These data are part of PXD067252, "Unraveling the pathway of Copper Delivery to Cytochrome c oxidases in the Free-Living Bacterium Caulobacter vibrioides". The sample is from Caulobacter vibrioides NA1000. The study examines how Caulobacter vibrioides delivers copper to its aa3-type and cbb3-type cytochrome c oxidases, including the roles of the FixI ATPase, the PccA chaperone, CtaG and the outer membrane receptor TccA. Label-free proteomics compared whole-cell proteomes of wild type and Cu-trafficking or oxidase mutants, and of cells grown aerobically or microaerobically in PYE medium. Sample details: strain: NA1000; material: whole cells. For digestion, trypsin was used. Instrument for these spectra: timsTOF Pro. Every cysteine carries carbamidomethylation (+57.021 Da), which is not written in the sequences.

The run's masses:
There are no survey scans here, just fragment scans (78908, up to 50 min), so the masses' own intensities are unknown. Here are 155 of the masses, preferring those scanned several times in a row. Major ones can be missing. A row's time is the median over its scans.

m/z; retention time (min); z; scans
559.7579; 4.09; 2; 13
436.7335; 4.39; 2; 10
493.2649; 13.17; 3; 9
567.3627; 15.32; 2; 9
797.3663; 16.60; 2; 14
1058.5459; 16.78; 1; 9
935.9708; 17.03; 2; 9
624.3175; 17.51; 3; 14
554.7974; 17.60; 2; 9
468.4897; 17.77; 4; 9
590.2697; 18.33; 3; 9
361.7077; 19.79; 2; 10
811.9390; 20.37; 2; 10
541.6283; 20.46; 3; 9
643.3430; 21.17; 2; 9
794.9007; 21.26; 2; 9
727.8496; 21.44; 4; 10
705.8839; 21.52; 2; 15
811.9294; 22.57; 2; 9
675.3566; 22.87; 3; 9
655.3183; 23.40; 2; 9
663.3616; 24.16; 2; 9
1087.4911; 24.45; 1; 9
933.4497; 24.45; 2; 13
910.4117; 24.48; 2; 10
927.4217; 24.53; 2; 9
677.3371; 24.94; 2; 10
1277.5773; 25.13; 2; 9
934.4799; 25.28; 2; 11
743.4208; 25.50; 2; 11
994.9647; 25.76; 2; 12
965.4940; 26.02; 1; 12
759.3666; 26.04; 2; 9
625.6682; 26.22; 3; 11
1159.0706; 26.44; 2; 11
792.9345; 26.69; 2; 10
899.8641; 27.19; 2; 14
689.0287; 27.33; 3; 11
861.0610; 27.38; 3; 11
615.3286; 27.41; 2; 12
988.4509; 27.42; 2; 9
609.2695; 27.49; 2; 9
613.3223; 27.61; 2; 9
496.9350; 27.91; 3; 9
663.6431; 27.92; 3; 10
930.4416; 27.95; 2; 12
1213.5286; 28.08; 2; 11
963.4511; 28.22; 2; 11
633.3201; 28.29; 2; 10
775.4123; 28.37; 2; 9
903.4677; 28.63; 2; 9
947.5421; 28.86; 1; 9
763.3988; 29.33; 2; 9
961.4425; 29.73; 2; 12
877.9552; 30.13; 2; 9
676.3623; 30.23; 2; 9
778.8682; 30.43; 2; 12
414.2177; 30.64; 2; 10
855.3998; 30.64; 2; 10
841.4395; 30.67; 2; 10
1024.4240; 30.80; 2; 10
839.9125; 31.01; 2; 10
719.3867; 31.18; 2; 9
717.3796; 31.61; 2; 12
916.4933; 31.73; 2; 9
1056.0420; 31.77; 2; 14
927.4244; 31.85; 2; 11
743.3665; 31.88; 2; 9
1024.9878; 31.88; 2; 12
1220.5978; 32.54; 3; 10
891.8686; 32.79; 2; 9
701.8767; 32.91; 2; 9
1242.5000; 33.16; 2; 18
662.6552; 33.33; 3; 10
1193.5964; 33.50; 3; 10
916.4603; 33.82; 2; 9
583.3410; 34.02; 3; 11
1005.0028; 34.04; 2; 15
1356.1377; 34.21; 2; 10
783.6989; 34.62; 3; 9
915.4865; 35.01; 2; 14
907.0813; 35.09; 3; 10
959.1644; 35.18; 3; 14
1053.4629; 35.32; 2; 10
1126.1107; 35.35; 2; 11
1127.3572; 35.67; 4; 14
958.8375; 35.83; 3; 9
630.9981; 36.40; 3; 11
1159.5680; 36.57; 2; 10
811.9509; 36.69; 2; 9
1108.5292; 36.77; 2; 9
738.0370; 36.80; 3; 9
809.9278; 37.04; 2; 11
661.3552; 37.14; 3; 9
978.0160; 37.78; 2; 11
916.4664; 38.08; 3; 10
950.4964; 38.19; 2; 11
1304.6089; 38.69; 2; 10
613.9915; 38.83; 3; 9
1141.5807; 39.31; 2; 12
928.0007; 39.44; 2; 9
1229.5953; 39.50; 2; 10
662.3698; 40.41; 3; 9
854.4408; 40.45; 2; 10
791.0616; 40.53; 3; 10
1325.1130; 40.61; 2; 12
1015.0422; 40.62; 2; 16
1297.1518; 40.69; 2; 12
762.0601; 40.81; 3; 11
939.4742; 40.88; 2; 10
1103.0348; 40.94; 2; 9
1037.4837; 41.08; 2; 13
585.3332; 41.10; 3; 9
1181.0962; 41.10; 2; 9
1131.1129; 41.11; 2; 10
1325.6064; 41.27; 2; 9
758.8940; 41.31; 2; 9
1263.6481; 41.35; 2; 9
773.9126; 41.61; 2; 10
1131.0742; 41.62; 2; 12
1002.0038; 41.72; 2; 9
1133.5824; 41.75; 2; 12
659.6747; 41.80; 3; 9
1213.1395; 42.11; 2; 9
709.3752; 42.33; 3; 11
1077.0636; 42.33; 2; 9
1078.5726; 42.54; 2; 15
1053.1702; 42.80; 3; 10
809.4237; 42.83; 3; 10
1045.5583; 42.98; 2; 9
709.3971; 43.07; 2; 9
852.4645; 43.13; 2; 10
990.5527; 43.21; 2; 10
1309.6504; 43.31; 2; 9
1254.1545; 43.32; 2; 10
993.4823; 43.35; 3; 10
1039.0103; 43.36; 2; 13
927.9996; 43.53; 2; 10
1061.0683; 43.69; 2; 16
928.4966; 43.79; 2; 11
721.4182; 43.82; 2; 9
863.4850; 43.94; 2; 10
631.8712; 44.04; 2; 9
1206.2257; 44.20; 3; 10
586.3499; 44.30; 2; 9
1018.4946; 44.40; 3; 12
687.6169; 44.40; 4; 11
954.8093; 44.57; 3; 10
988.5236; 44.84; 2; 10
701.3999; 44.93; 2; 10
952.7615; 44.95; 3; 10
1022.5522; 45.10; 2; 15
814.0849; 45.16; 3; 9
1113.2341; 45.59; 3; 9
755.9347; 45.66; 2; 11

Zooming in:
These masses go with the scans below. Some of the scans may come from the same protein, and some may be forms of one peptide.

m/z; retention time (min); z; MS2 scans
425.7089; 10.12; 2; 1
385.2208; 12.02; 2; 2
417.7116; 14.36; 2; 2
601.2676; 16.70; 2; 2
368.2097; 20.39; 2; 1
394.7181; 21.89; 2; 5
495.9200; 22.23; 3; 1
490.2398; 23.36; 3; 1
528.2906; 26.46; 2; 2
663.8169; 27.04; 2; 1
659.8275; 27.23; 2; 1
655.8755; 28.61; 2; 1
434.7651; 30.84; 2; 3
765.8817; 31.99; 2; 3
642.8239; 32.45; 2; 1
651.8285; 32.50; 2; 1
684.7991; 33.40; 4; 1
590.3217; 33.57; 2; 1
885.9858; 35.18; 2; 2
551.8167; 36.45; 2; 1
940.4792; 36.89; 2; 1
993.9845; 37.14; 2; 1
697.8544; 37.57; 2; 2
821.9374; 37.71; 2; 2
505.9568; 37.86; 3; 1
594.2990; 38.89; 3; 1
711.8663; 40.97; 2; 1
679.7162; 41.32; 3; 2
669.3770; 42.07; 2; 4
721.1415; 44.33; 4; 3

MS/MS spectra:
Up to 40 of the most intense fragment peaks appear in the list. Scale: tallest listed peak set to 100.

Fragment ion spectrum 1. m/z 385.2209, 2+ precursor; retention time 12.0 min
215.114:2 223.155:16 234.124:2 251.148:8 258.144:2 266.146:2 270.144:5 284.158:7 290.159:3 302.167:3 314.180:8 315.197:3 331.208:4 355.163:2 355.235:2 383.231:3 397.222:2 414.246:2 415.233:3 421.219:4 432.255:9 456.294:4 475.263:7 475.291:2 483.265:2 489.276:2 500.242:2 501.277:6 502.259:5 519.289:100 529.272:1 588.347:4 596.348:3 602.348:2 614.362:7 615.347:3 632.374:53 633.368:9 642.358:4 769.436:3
Call: HLSTVGR, near certain, 99%
Annotation: 519.289 -> y5 | 632.374 -> y6 | 223.155 -> a2 | 432.255 -> y4 | 251.148 -> b2 | 314.180 -> y3-17 | 614.362 -> y6-18 | 501.277 -> y5-18 | 502.259 -> y5-17 | 331.208 -> y3 | 421.219 -> b4-18 | 615.347 -> y6-17 | 415.233 -> y4-17 | 215.114 -> y2-17 | 414.246 -> y4-18 | 258.144 -> int. TVG

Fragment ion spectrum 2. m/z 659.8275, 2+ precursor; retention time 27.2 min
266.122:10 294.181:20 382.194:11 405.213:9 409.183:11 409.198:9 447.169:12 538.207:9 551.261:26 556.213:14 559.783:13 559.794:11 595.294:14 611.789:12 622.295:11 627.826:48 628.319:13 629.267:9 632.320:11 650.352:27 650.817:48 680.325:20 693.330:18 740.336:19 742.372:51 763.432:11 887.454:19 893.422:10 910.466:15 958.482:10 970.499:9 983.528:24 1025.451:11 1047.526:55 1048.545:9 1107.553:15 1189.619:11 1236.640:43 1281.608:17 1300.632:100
Call: EAAHM[Oxidation]LAGVEFK, near certain, 99%
Annotation: 1047.526 -> y9 | 650.817 -> precursor-18^2 | 627.826 -> precursor-64^2 | 650.352 -> y6 | 983.528 -> y9-64 | 294.181 -> y2 | 740.336 -> b7 | 910.466 -> y8 | 556.213 -> b5 | 595.294 -> y11^2 | 559.783 -> y10^2 | 1189.619 -> y11 | 409.183 -> b4 | 763.432 -> y7 | 405.213 -> y3-18 | 538.207 -> b5-18
Apparently also in the isolation window: HGAVADAAEAEASFHAQAAR, 3+, precursor 660.65. Ions: 266.122 -> b3 | 622.295 -> b7 | 693.330 -> b8 | 958.482 -> y9

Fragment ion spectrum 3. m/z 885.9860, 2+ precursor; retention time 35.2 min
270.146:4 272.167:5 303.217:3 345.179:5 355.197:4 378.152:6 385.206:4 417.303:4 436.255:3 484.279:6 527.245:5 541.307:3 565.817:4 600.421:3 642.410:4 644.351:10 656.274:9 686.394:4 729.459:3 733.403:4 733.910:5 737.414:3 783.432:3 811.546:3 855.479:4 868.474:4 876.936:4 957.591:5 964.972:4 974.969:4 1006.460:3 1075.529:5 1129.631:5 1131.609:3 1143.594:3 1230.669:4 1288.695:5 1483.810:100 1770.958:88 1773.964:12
Call: STVPVGTGDEVEAIIRK, near certain, 99%
Annotation: 1483.810 -> y14 | 1770.958 -> precursor | 644.351 -> y12^2 | 484.279 -> b5 | 1129.631 -> y10 | 957.591 -> y8 | 733.910 -> y14-17^2 | 527.245 -> int. PVGTGD | 1230.669 -> y11 | 355.197 -> int. PVGT | 385.206 -> b4 | 270.146 -> b3-18 | 733.403 -> y14-18^2 | 783.432 -> y15-17^2 | 303.217 -> y2 | 541.307 -> b6 | 600.421 -> y5 | 729.459 -> y6

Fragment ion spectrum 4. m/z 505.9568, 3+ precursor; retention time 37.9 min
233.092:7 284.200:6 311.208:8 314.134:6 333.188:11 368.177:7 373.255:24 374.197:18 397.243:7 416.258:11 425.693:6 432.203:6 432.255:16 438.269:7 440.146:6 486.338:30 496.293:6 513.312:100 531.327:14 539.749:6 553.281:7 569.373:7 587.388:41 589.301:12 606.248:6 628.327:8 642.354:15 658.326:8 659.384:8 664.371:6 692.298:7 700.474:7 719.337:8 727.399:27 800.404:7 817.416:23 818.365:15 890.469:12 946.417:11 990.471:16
Call: IGDKVVDYLPAGLR, very likely, 90%
Annotation: 513.312 -> b5 | 727.399 -> b7 | 890.469 -> b8 | 416.258 -> y4 | 496.293 -> y5-17 | 664.371 -> y12-18^2
Apparently also in the isolation window: VEKPFSEITIVVR, 3+, precursor 506.30. Ions: 373.255 -> y3 | 486.338 -> y4 | 587.388 -> y5 | 700.474 -> y6

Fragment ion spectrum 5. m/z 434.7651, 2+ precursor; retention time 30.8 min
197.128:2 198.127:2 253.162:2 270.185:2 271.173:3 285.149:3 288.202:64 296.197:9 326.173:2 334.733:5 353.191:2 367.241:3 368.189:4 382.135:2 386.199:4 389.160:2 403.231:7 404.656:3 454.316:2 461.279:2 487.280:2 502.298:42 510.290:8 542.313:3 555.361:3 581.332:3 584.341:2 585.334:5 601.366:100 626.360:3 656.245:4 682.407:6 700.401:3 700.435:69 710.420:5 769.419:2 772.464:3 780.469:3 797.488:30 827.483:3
Call: APVVVDLR, near certain, 99%
Annotation: 601.366 -> y5 | 700.435 -> y6 | 288.202 -> y2 | 502.298 -> y4 | 797.488 -> y7 | 296.197 -> int. PVV | 510.290 -> int. PVVVD | 403.231 -> y3 | 386.199 -> y3-17 | 271.173 -> y2-17 | 581.332 -> b6 | 780.469 -> y7-17 | 367.241 -> b4 | 584.341 -> y5-17 | 197.128 -> int. PV

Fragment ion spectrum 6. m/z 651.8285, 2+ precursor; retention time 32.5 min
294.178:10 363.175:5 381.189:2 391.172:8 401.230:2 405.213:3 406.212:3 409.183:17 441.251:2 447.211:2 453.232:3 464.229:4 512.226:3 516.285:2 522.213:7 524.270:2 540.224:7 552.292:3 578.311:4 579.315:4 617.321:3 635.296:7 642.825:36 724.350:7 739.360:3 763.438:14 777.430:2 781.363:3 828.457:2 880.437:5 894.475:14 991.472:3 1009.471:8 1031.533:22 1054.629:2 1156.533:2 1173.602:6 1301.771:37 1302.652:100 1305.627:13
Compared with scan 2, the neutral mass is about 16.00 Da lighter. The peaks in common include that scan's b4, y2 and y7. Moved by the same mass: that scan's b5 to 540.224, b7 to 724.350, y8 to 894.475, y9 to 1031.533, y11 to 1173.602.
Call: EAAHMLAGVEFK, near certain, 99%
Annotation: 1302.652 -> precursor | 642.825 -> precursor-18^2 | 1031.533 -> y9 | 409.183 -> b4 | 894.475 -> y8 | 763.438 -> y7 | 294.178 -> y2 | 1009.471 -> b10 | 391.172 -> b4-18 | 724.350 -> b7 | 522.213 -> b5-18 | 540.224 -> b5 | 635.296 -> b6-18 | 1173.602 -> y11 | 880.437 -> b9 | 578.311 -> y11-18^2 | 579.315 -> y5 | 512.226 -> a5 | 991.472 -> b10-18 | 781.363 -> b8 | 405.213 -> y3-18 | 381.189 -> a4 | 1156.533 -> b11

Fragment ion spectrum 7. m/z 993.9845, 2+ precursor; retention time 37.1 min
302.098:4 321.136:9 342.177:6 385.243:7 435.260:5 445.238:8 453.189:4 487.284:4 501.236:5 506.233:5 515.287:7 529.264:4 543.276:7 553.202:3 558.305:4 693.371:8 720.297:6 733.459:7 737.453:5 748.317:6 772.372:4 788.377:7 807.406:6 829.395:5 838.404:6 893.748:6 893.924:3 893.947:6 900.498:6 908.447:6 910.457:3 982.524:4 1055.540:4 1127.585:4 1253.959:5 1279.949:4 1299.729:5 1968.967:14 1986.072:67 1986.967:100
Call: EAIVDGEFAFTNQDFKR, very likely, 90%
Annotation: 1986.967 -> precursor | 693.371 -> y5 | 893.947 -> y15^2 | 807.406 -> y6 | 908.447 -> y7 | 1055.540 -> y8

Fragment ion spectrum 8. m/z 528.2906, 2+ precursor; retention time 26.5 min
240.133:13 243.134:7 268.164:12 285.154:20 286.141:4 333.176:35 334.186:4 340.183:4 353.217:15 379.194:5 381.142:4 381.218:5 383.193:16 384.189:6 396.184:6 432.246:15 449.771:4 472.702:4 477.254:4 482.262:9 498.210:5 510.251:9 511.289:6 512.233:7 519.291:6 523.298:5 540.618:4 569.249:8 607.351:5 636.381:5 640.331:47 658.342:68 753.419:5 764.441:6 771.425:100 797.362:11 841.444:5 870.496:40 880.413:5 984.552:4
Call: ANVLEPVADK, near certain, 99%
Annotation: 771.425 -> y7 | 658.342 -> y6 | 640.331 -> y6-18 | 870.496 -> y8 | 333.176 -> y3 | 285.154 -> b3 | 383.193 -> int. PVAD | 432.246 -> y4 | 268.164 -> int. PVA | 510.251 -> b5-17 | 243.134 -> int. LE | 511.289 -> y5-18 | 519.291 -> precursor-18^2 | 753.419 -> y7-18 | 381.218 -> b4-17 | 286.141 -> int. VAD

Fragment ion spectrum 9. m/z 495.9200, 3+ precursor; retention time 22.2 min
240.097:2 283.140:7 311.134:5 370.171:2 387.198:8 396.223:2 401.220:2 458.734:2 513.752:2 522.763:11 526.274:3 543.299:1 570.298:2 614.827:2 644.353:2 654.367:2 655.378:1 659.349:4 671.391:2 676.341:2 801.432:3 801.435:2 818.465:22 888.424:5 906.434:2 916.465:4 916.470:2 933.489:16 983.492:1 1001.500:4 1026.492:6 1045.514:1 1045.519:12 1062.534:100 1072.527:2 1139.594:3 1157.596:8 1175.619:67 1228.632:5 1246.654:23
Call: [Glu->pyro-Glu]-EGAAIEDFKRPDR, likely, 70%
Annotation: 1062.534 -> y8 | 1175.619 -> y9 | 1246.654 -> y10 | 818.465 -> y6 | 933.489 -> y7 | 522.763 -> y8-18^2 | 387.198 -> y3 | 1157.596 -> y9-18 | 283.140 -> a4 | 311.134 -> b4 | 1228.632 -> y10-18 | 659.349 -> y11^2 | 916.465 -> y7-17 | 526.274 -> y4-17 | 240.097 -> b3 | 801.435 -> y6-17 | 614.827 -> y10-18^2 | 458.734 -> y7-17^2 | 671.391 -> y5 | 370.171 -> y3-17 | 401.220 -> y6-17^2 | 654.367 -> y5-17 | 1045.514 -> y8-17 | 543.299 -> y4

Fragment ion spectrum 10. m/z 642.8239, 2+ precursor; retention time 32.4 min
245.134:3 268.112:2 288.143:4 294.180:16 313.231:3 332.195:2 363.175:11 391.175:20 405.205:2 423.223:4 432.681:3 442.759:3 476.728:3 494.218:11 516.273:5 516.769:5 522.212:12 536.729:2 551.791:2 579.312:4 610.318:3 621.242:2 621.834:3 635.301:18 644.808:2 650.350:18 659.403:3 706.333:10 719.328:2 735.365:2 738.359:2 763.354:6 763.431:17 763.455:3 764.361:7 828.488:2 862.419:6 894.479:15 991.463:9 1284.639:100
Relative to scan 6, this peptide measures about 18.01 Da lighter. Recurring here: that scan's y2, y5, y7 and y8. Shifted by that mass: that scan's b4 to 391.175, b5 to 522.212, b7 to 706.333, b8 to 763.354, b9 to 862.419.
Call: [Glu->pyro-Glu]-EAAHMLAGVEFK, likely, 75%
Annotation: 1284.639 -> precursor | 391.175 -> b4 | 635.301 -> b6 | 650.350 -> y6 | 763.431 -> y7 | 294.180 -> y2 | 894.479 -> y8 | 522.212 -> b5 | 494.218 -> a5 | 363.175 -> a4 | 706.333 -> b7 | 991.463 -> b10 | 763.354 -> b8 | 862.419 -> b9 | 516.769 -> y9^2 iso1 | 516.273 -> y9^2 | 579.312 -> y5 | 423.223 -> y3 | 551.791 -> y10^2 | 735.365 -> a8

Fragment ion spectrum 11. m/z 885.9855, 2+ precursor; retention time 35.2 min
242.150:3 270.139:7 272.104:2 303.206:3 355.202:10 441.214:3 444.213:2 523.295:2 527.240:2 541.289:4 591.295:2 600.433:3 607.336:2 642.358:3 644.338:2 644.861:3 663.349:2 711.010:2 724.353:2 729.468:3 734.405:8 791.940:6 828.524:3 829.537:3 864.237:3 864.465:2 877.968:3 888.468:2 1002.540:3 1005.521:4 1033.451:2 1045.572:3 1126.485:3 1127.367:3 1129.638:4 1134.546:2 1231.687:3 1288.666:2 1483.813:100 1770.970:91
Same precursor as scan 3 and at about the same time. Recurring here: scan 3's y6, y10, y12^2 and y14.
Call: STVPVGTGDEVEAIIRK, very likely, 90%
Annotation: 1483.813 -> y14 | 270.139 -> b3-18 | 791.940 -> y15^2 | 1129.638 -> y10 | 541.289 -> b6 | 828.524 -> y7 | 642.358 -> b7 | 729.468 -> y6 | 523.295 -> b6-18 | 644.338 -> y12^2 | 607.336 -> y11-17^2

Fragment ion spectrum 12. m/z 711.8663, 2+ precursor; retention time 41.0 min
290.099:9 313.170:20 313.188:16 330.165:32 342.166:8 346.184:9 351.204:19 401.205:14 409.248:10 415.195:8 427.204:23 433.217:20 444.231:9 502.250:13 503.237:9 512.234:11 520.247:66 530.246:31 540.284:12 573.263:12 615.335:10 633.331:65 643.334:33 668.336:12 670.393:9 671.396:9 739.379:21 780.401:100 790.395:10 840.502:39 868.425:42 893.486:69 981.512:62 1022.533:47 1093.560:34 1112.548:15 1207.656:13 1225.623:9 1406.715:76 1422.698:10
Call: SELAELFLSSNGR, near certain, 99%
Annotation: 780.401 -> y7 | 893.486 -> y8 | 520.247 -> y5 | 633.331 -> y6 | 1022.533 -> y9 | 1093.560 -> y10 | 643.334 -> b6 | 330.165 -> b3 | 530.246 -> b5 | 433.217 -> y4 | 401.205 -> b4 | 502.250 -> a5 | 512.234 -> b5-18 | 790.395 -> b7 | 615.335 -> a6 | 346.184 -> y3

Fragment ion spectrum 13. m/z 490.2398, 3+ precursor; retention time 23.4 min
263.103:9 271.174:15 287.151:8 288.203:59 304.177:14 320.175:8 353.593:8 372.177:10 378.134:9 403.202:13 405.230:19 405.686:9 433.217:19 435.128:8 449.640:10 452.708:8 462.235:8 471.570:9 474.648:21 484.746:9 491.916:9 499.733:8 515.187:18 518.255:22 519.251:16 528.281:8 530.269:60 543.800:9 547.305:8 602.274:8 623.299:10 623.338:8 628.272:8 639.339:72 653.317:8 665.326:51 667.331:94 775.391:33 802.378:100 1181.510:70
Call: FREPHHFDDLR, near certain, 99%
Annotation: 802.378 -> y6 | 667.331 -> b5 | 639.339 -> a5 | 1181.510 -> b9 | 530.269 -> b4 | 288.203 -> y2 | 665.326 -> y5 | 518.255 -> y4 | 405.230 -> a3 | 433.217 -> b3 | 515.187 -> int. HFDD | 271.174 -> y2-17 | 304.177 -> b2 | 372.177 -> int. PHH | 263.103 -> int. FD | 287.151 -> b2-17

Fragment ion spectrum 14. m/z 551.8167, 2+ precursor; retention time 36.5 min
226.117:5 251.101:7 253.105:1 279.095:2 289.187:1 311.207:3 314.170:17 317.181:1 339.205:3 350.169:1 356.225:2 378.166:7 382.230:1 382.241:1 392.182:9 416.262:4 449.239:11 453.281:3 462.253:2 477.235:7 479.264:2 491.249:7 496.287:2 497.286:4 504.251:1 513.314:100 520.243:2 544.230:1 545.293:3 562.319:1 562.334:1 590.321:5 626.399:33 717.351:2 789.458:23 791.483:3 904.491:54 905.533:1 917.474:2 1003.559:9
Compared with scan 4, the neutral mass is about 413.23 Da lighter. The peaks in common include scan 4's y4. Moved by the same mass: that scan's b7 to 314.170 (b3 here), b8 to 477.235 (b4 here).
Call: VVDYLPAGLR, near certain, 99%
Annotation: 513.314 -> y5 | 904.491 -> y8 | 626.399 -> y6 | 789.458 -> y7 | 314.170 -> b3 | 449.239 -> a4 | 1003.559 -> y9 | 392.182 -> int. DYL | 378.166 -> int. VDY | 491.249 -> int. VDYL | 477.235 -> b4 | 226.117 -> int. PAG | 590.321 -> b5 | 416.262 -> y4 | 339.205 -> int. LPAG | 496.287 -> y5-17

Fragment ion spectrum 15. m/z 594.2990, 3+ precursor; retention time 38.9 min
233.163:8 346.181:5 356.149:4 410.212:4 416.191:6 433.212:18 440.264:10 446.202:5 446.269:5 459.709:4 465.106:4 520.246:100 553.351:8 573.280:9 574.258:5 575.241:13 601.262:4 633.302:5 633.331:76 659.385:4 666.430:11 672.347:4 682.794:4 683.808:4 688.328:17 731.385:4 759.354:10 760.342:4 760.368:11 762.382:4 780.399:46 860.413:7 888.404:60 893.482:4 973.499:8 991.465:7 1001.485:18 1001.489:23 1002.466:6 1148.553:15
Compared with scan 12, the neutral mass is about 358.16 Da heavier. The peaks in common include that scan's y3, y4, y5, y6, y7 and y8. Shifted by that mass: that scan's b3 to 688.328 (b6 here), b4 to 759.354 (b7 here), b5 to 888.404 (b8 here), b6 to 1001.489 (b9 here), b7 to 1148.553 (b10 here).
Call: SDRSELAELFLSSNGR, near certain, 99%
Annotation: 520.246 -> y5 | 633.331 -> y6 | 888.404 -> b8 | 780.399 -> y7 | 1001.489 -> b9 | 433.212 -> y4 | 688.328 -> b6 | 1148.553 -> b10 | 575.241 -> b5 | 759.354 -> b7 | 973.499 -> a9 | 860.413 -> a8 | 416.191 -> y4-17 | 346.181 -> y3 | 446.202 -> b4 | 762.382 -> y7-18 | 893.482 -> y8

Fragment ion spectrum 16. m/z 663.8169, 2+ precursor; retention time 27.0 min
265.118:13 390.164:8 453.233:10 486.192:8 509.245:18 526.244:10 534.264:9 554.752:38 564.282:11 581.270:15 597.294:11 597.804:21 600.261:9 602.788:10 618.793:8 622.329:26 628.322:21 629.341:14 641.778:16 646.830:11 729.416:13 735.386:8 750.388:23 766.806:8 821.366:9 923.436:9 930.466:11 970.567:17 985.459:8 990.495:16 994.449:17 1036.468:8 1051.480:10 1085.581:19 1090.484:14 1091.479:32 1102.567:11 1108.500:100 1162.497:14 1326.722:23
Call: ANSVHLGAGDEGLS, very likely, 90%
Annotation: 1108.500 -> b12 | 554.752 -> b12^2 | 1091.479 -> b12-17 | 622.329 -> b6 | 750.388 -> b8 | 509.245 -> b5 | 1090.484 -> b12-18 | 1051.480 -> b11 | 526.244 -> b11^2 | 602.788 -> b13-17^2

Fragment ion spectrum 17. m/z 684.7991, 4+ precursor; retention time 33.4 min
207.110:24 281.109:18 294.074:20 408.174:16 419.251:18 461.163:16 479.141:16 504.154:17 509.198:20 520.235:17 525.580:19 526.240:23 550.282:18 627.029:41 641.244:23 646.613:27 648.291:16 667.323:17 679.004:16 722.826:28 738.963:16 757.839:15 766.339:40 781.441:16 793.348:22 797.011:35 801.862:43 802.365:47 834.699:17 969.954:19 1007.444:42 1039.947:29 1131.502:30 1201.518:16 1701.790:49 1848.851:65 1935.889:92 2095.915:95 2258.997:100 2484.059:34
Call: SFNEYCSFVASDKGHDESQEMLR, near certain, 99%
Annotation: 2258.997 -> y19 | 2095.915 -> y18 | 1935.889 -> y17 | 1848.851 -> y16 | 1701.790 -> y15 | 802.365 -> y14^2 iso1 | 801.862 -> y14^2 | 1007.444 -> y8 | 766.339 -> y13^2 | 2484.059 -> y21-18 | 1039.947 -> y18-17^2 | 722.826 -> y12^2 | 207.110 -> a2 | 641.244 -> b5 | 793.348 -> y14-17^2 | 419.251 -> y3 | 834.699 -> y21^3 | 461.163 -> b4-17 | 1201.518 -> y10 | 757.839 -> y13-17^2

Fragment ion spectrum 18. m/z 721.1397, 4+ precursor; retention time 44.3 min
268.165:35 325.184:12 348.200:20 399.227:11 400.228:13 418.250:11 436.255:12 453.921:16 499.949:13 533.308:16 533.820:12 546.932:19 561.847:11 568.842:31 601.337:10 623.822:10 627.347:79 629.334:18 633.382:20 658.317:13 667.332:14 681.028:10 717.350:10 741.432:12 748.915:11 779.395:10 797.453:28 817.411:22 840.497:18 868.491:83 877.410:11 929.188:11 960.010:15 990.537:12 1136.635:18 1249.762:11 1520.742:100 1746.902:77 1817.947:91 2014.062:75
Call: RVEELIGAPVALLSTSPERDDTILMR, very likely, 90%
Annotation: 1520.742 -> y13 | 1817.947 -> y16 | 868.491 -> b8 | 627.347 -> b5 | 1746.902 -> y15 | 2014.062 -> y18 | 268.165 -> int. APV | 797.453 -> b7 | 817.411 -> y14^2 | 633.382 -> y5 | 840.497 -> a8 | 658.317 -> y11-17^2 | 399.227 -> b7^2 | 717.350 -> y12^2

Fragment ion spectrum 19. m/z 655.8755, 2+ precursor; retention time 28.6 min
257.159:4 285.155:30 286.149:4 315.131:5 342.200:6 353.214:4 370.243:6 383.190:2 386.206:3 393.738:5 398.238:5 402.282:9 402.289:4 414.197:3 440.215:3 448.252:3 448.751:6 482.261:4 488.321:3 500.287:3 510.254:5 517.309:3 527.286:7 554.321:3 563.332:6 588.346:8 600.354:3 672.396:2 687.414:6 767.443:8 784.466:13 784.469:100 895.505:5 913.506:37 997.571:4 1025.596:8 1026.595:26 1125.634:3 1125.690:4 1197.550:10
Compared with scan 8, the neutral mass is about 255.17 Da heavier. Shared peaks include that scan's b3. Moved by the same mass: scan 8's y3 to 588.346 (y5 here), y4 to 687.414 (y6 here), y6 to 913.506 (y8 here), y7 to 1026.595 (y9 here).
Call: ANVLEPVADKVR, near certain, 99%
Annotation: 784.469 -> y7 | 913.506 -> y8 | 285.155 -> b3 | 1026.595 -> y9 | 402.282 -> y3 | 588.346 -> y5 | 767.443 -> y7-17 | 527.286 -> b5 | 563.332 -> y10^2 | 370.243 -> a4 | 687.414 -> y6 | 448.751 -> y8-17^2 | 342.200 -> int. VLE | 510.254 -> b5-17 | 895.505 -> y8-18 | 398.238 -> b4 | 257.159 -> a3 | 517.309 -> y4 | 448.252 -> y8-18^2 | 554.321 -> y10-18^2 | 500.287 -> y4-17 | 383.190 -> int. PVAD

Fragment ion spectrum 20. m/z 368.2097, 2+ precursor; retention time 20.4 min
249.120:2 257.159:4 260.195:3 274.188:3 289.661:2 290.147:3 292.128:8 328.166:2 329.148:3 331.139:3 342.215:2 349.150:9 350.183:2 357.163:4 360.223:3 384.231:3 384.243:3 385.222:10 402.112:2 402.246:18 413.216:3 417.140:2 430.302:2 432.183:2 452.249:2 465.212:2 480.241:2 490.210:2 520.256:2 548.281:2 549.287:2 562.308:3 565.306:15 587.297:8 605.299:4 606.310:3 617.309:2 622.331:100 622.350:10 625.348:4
Call: none found

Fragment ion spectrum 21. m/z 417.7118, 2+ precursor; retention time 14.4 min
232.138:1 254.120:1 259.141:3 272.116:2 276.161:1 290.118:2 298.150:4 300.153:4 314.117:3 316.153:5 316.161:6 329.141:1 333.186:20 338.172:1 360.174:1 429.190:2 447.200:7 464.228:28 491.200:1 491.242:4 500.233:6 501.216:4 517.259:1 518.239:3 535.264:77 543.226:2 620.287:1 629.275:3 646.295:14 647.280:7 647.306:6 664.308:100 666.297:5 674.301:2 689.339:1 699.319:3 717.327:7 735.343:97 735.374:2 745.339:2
Call: VAEAMGTR, near certain, 99%
Annotation: 664.308 -> y6 | 735.343 -> y7 | 535.264 -> y5 | 464.228 -> y4 | 333.186 -> y3 | 646.295 -> y6-18 | 647.280 -> y6-17 | 717.327 -> y7-18 | 447.200 -> y4-17 | 316.161 -> y3-17 | 300.153 -> b3 | 518.239 -> y5-17 | 259.141 -> y2-17 | 290.118 -> int. MGT | 517.259 -> y5-18 | 276.161 -> y2

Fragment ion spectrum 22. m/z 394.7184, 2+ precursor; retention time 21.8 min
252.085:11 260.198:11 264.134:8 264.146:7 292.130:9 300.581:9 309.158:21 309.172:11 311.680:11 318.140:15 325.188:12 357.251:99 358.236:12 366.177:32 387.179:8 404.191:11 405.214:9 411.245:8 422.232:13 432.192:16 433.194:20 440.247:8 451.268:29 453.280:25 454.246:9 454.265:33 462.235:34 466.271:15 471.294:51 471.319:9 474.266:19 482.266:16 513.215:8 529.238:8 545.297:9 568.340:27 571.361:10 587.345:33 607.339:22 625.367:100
Call: YGPNPLK, near certain, 99%
Annotation: 625.367 -> y6 | 357.251 -> y3 | 471.294 -> y4 | 454.265 -> y4-17 | 366.177 -> int. GPNP | 568.340 -> y5 | 453.280 -> y4-18 | 309.158 -> int. PNP | 432.192 -> b4 | 318.140 -> b3 | 325.188 -> int. NPL | 404.191 -> a4 | 260.198 -> y2 | 529.238 -> b5

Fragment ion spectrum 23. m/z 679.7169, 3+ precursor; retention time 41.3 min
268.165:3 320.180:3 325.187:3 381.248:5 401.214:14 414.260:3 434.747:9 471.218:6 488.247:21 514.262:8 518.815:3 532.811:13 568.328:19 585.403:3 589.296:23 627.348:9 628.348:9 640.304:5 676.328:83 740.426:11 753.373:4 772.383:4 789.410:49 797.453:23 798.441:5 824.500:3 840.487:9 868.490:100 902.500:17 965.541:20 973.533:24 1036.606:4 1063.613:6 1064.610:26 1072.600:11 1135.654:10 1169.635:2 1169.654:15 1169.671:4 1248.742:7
Compared with scan 18, the neutral mass is about 844.40 Da lighter. Recurring here: scan 18's b5, b7 and b8. Shifted by that mass: scan 18's y13 to 676.328 (y6 here), y15 to 902.500 (y8 here), y16 to 973.533 (y9 here), y18 to 1169.654 (y11 here).
Call: RVEELIGAPVALLSTSPER, near certain, 99%
Annotation: 868.490 -> b8 | 676.328 -> y6 | 789.410 -> y7 | 1064.610 -> b10 | 973.533 -> y9 | 589.296 -> y5 | 797.453 -> b7 | 488.247 -> y4 | 965.541 -> b9 | 568.328 -> b11^2 | 902.500 -> y8 | 1169.654 -> y11 | 401.214 -> y3 | 532.811 -> b10^2 | 1072.600 -> y10 | 740.426 -> b6 | 1135.654 -> b11 | 434.747 -> b8^2 | 627.348 -> b5 | 514.262 -> b4 | 1248.742 -> b12 | 471.218 -> y4-17 | 381.248 -> int. PVAL | 772.383 -> y7-17 | 268.165 -> int. APV | 325.187 -> int. GAPV

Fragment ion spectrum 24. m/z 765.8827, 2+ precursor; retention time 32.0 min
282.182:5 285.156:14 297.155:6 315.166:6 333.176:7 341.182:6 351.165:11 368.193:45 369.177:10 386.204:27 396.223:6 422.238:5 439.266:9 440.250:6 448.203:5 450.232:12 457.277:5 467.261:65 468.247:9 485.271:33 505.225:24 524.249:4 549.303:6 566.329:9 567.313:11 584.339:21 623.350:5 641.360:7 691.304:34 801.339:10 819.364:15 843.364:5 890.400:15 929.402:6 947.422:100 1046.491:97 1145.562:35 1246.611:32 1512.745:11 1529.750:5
Call: ANVTVVGAQWGDEGK, near certain, 99%
Annotation: 947.422 -> y9 | 1046.491 -> y10 | 467.261 -> b5-18 | 368.193 -> b4-18 | 1145.562 -> y11 | 691.304 -> y6 | 485.271 -> b5 | 1246.611 -> y12 | 386.204 -> b4 | 505.225 -> y5 | 584.339 -> b6 | 819.364 -> y7 | 890.400 -> y8 | 285.156 -> b3 | 567.313 -> b6-17 | 369.177 -> b4-17 | 566.329 -> b6-18 | 468.247 -> b5-17 | 333.176 -> y3 | 641.360 -> b7 | 315.166 -> y3-18 | 457.277 -> a5 | 448.203 -> y4 | 623.350 -> b7-18

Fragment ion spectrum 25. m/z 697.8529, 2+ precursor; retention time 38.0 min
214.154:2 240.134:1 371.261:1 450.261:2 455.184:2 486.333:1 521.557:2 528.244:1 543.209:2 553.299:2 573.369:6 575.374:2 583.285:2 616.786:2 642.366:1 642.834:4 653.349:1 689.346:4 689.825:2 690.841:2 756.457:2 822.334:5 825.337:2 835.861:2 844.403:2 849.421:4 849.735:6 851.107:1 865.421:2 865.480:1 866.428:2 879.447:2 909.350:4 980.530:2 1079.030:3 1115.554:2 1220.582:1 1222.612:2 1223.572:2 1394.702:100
Call: RCGWFDSVLVR, very likely, 90%
Annotation: 573.369 -> y5 | 822.334 -> b6 | 689.346 -> precursor-17^2 | 909.350 -> b7 | 455.184 -> b7^2 | 543.209 -> b4-17 | 486.333 -> y4 | 1220.582 -> b10

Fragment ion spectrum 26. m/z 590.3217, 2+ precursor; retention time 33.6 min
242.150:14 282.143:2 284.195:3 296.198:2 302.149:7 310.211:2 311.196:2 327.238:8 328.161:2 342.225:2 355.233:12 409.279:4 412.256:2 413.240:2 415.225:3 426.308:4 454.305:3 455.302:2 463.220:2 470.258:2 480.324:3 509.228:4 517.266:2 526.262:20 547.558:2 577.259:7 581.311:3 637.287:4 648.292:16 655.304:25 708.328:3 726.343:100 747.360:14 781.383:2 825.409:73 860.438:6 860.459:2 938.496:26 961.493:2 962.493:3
Call: AGLLVAEYSTR, near certain, 99%
Annotation: 726.343 -> y6 | 825.409 -> y7 | 938.496 -> y8 | 655.304 -> y5 | 526.262 -> y4 | 242.150 -> b3 | 355.233 -> b4 | 327.238 -> a4 | 426.308 -> a5 | 637.287 -> y5-18 | 708.328 -> y6-18 | 454.305 -> b5 | 581.311 -> precursor-18^2 | 284.195 -> int. GLL | 463.220 -> int. VAEY | 413.240 -> int. LVAE | 328.161 -> y5^2

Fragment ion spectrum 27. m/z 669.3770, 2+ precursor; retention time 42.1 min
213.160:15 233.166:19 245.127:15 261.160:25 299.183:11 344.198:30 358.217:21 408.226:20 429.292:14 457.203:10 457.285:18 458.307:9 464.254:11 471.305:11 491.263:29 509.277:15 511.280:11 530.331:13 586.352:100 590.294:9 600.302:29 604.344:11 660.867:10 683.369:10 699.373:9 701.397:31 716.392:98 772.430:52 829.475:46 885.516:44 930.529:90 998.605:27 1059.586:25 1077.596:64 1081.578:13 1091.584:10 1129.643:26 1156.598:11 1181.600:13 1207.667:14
Call: LFFTLEGAQAIK, very likely, 90%
Annotation: 716.392 -> y7 | 930.529 -> y9 | 1077.596 -> y10 | 829.475 -> y8 | 491.263 -> b4-18 | 1059.586 -> y10-18 | 261.160 -> b2 | 408.226 -> b3 | 233.166 -> a2 | 509.277 -> b4 | 530.331 -> y5 | 604.344 -> b5-18 | 660.867 -> precursor-17^2 | 699.373 -> y7-17

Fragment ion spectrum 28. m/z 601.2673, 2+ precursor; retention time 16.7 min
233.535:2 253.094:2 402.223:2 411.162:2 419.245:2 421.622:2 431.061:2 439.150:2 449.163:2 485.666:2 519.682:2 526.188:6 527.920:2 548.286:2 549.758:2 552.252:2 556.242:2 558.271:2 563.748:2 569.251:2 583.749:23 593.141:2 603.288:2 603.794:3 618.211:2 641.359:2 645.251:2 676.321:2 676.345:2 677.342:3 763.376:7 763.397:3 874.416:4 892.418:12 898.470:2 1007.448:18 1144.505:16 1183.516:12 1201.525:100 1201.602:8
Call: GHDESQEMLR, near certain, 99%
Annotation: 1201.525 -> precursor | 1007.448 -> y8 | 1144.505 -> y9 | 892.418 -> y7 | 763.376 -> y6 | 526.188 -> b5 | 874.416 -> y7-18 | 419.245 -> y3 | 563.748 -> y9-18^2 | 548.286 -> y4 | 676.345 -> y5

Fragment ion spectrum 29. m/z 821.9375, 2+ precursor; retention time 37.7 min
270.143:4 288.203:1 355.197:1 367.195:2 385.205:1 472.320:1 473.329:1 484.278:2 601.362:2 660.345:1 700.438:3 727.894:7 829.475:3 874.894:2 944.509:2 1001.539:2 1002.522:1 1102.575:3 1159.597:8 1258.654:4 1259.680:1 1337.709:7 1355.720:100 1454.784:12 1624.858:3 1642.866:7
Against scan 11, this peptide measures about 128.10 Da lighter. Moved by the same mass, divided by the ion's charge: scan 11's y6 to 601.362 (y5 here), y7 to 700.438 (y6 here), y10 to 1001.539 (y9 here), y14 to 1355.720 (y13 here), y15^2 to 727.894 (y14^2 here).
Call: STVPVGTGDEVEAIIR, near certain, 99%
Annotation: 1355.720 -> y13 | 1454.784 -> y14 | 1159.597 -> y11 | 727.894 -> y14^2 | 1337.709 -> y13-18 | 1642.866 -> precursor | 1258.654 -> y12 | 270.143 -> b3-18 | 829.475 -> y7 | 1102.575 -> y10 | 700.438 -> y6 | 484.278 -> b5 | 1001.539 -> y9 | 944.509 -> y8 | 601.362 -> y5 | 367.195 -> b4-18 | 385.205 -> b4 | 355.197 -> int. PVGT | 472.320 -> y4 | 288.203 -> y2

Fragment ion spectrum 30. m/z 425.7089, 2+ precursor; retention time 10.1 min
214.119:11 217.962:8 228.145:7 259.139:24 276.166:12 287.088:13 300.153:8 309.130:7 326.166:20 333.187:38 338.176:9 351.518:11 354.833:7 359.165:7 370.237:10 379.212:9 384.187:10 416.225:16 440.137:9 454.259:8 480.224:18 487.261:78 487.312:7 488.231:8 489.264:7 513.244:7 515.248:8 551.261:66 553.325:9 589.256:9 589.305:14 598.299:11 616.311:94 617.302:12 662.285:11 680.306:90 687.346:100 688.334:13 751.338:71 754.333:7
Relative to scan 21, the neutral mass is about 15.99 Da heavier. The peaks in common include scan 21's b3, y2 and y3. Moved by the same mass: scan 21's y4 to 480.224, y5 to 551.261, y6 to 680.306, y7 to 751.338.
Call: VAEAM[Oxidation]GTR, near certain, 99%
Annotation: 680.306 -> y6 | 487.261 -> y5-64 | 751.338 -> y7 | 551.261 -> y5 | 333.187 -> y3 | 259.139 -> y2-17 | 480.224 -> y4 | 416.225 -> y4-64 | 276.166 -> y2 | 662.285 -> y6-18 | 300.153 -> b3

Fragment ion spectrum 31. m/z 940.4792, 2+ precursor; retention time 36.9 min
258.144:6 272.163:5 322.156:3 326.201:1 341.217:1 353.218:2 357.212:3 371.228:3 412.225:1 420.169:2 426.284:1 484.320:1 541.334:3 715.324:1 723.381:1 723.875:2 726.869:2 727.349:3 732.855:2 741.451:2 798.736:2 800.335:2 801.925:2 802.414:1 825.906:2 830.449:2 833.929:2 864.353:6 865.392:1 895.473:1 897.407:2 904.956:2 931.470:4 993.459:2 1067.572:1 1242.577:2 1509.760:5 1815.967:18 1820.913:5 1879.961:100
Call: TIGVLGVTFKPNTDDM[Oxidation]R, very likely, 90%
Annotation: 1879.961 -> precursor | 864.353 -> y7 | 1509.760 -> y13 | 272.163 -> b3 | 931.470 -> precursor-18^2 | 322.156 -> y2 | 541.334 -> b6 | 371.228 -> b4 | 741.451 -> b8 | 353.218 -> b4-18 | 484.320 -> b5

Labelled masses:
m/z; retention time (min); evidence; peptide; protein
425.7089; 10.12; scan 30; VAEAM[Oxidation]GTR; UDP-glucose 6-dehydrogenase (A0A0H3C951)
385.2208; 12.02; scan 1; HLSTVGR; purA
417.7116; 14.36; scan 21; VAEAMGTR; UDP-glucose 6-dehydrogenase (A0A0H3C951)
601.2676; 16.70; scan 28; GHDESQEMLR; Chemotaxis protein methyltransferase (A0A0H3C6W0)
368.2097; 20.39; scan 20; unassigned; -
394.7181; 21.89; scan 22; YGPNPLK; Conserved hypothetical membrane protein (A0A0H3C9Y9)
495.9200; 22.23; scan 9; [Glu->pyro-Glu]-EGAAIEDFKRPDR (uncertain); UDP-glucose 6-dehydrogenase (A0A0H3C951), if the peptide is right
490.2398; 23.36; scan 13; FREPHHFDDLR; Chemotaxis protein methyltransferase (A0A0H3C6W0)
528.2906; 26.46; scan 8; ANVLEPVADK; Chemotaxis protein methyltransferase (A0A0H3C6W0)
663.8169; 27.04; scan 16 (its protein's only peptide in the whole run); ANSVHLGAGDEGLS; Ligand-binding SRPBCC domain protein (A0A0H3IA75) (rests on one peptide)
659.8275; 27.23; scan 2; EAAHM[Oxidation]LAGVEFK; UDP-glucose 6-dehydrogenase (A0A0H3C951)
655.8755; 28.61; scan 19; ANVLEPVADKVR; Chemotaxis protein methyltransferase (A0A0H3C6W0)
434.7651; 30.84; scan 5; APVVVDLR; a variant or close relative of UDP-glucose 6-dehydrogenase (A0A0H3C951)
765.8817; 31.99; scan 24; ANVTVVGAQWGDEGK; purA
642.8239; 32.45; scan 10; [Glu->pyro-Glu]-EAAHMLAGVEFK (uncertain); UDP-glucose 6-dehydrogenase (A0A0H3C951), if the peptide is right
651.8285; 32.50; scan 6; EAAHMLAGVEFK; UDP-glucose 6-dehydrogenase (A0A0H3C951)
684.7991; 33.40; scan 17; SFNEYCSFVASDKGHDESQEMLR; Chemotaxis protein methyltransferase (A0A0H3C6W0)
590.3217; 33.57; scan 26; AGLLVAEYSTR; ruvC
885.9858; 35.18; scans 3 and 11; STVPVGTGDEVEAIIRK; UDP-glucose 6-dehydrogenase (A0A0H3C951)
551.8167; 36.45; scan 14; VVDYLPAGLR; purA
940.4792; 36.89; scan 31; TIGVLGVTFKPNTDDM[Oxidation]R; UDP-glucose 6-dehydrogenase (A0A0H3C951)
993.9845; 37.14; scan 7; EAIVDGEFAFTNQDFKR; Chemotaxis protein methyltransferase (A0A0H3C6W0)
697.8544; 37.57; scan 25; RCGWFDSVLVR; purA
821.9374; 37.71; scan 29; STVPVGTGDEVEAIIR; UDP-glucose 6-dehydrogenase (A0A0H3C951)
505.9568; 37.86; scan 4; IGDKVVDYLPAGLR; purA
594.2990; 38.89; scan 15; SDRSELAELFLSSNGR; Conserved hypothetical membrane protein (A0A0H3C9Y9)
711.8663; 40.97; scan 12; SELAELFLSSNGR; Conserved hypothetical membrane protein (A0A0H3C9Y9)
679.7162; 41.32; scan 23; RVEELIGAPVALLSTSPER; purA
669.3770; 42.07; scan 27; LFFTLEGAQAIK; UDP-glucose 6-dehydrogenase (A0A0H3C951)
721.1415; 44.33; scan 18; RVEELIGAPVALLSTSPERDDTILMR; purA

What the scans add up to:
- Scans 1, 4, 14, 18, 23, 24 and 25: 7 peptides of Adenylosuccinate synthetase (purA, B8H3C9). These scans cover residues 2-16, 287-293, 304-314, 347-360 and 398-423 of its 428 residues.
- Scans 2, 3, 5, 6, 11, 21, 27, 29, 30 and 31: 7 peptides of UDP-glucose 6-dehydrogenase (CCNA_02464, A0A0H3C951) or of its close relatives. Scans 9 and 10 may belong here too.
- Scans 7, 8, 13, 17, 19 and 28: 6 peptides of Chemotaxis protein methyltransferase (CCNA_00444, A0A0H3C6W0). These scans cover residues 13-29, 65-87 and 97-119 of its 293 residues.
- Scans 12, 15 and 22: 3 peptides of Conserved hypothetical membrane protein (CCNA_02260, A0A0H3C9Y9). These scans cover residues 2-17 and 124-130 of its 134 residues.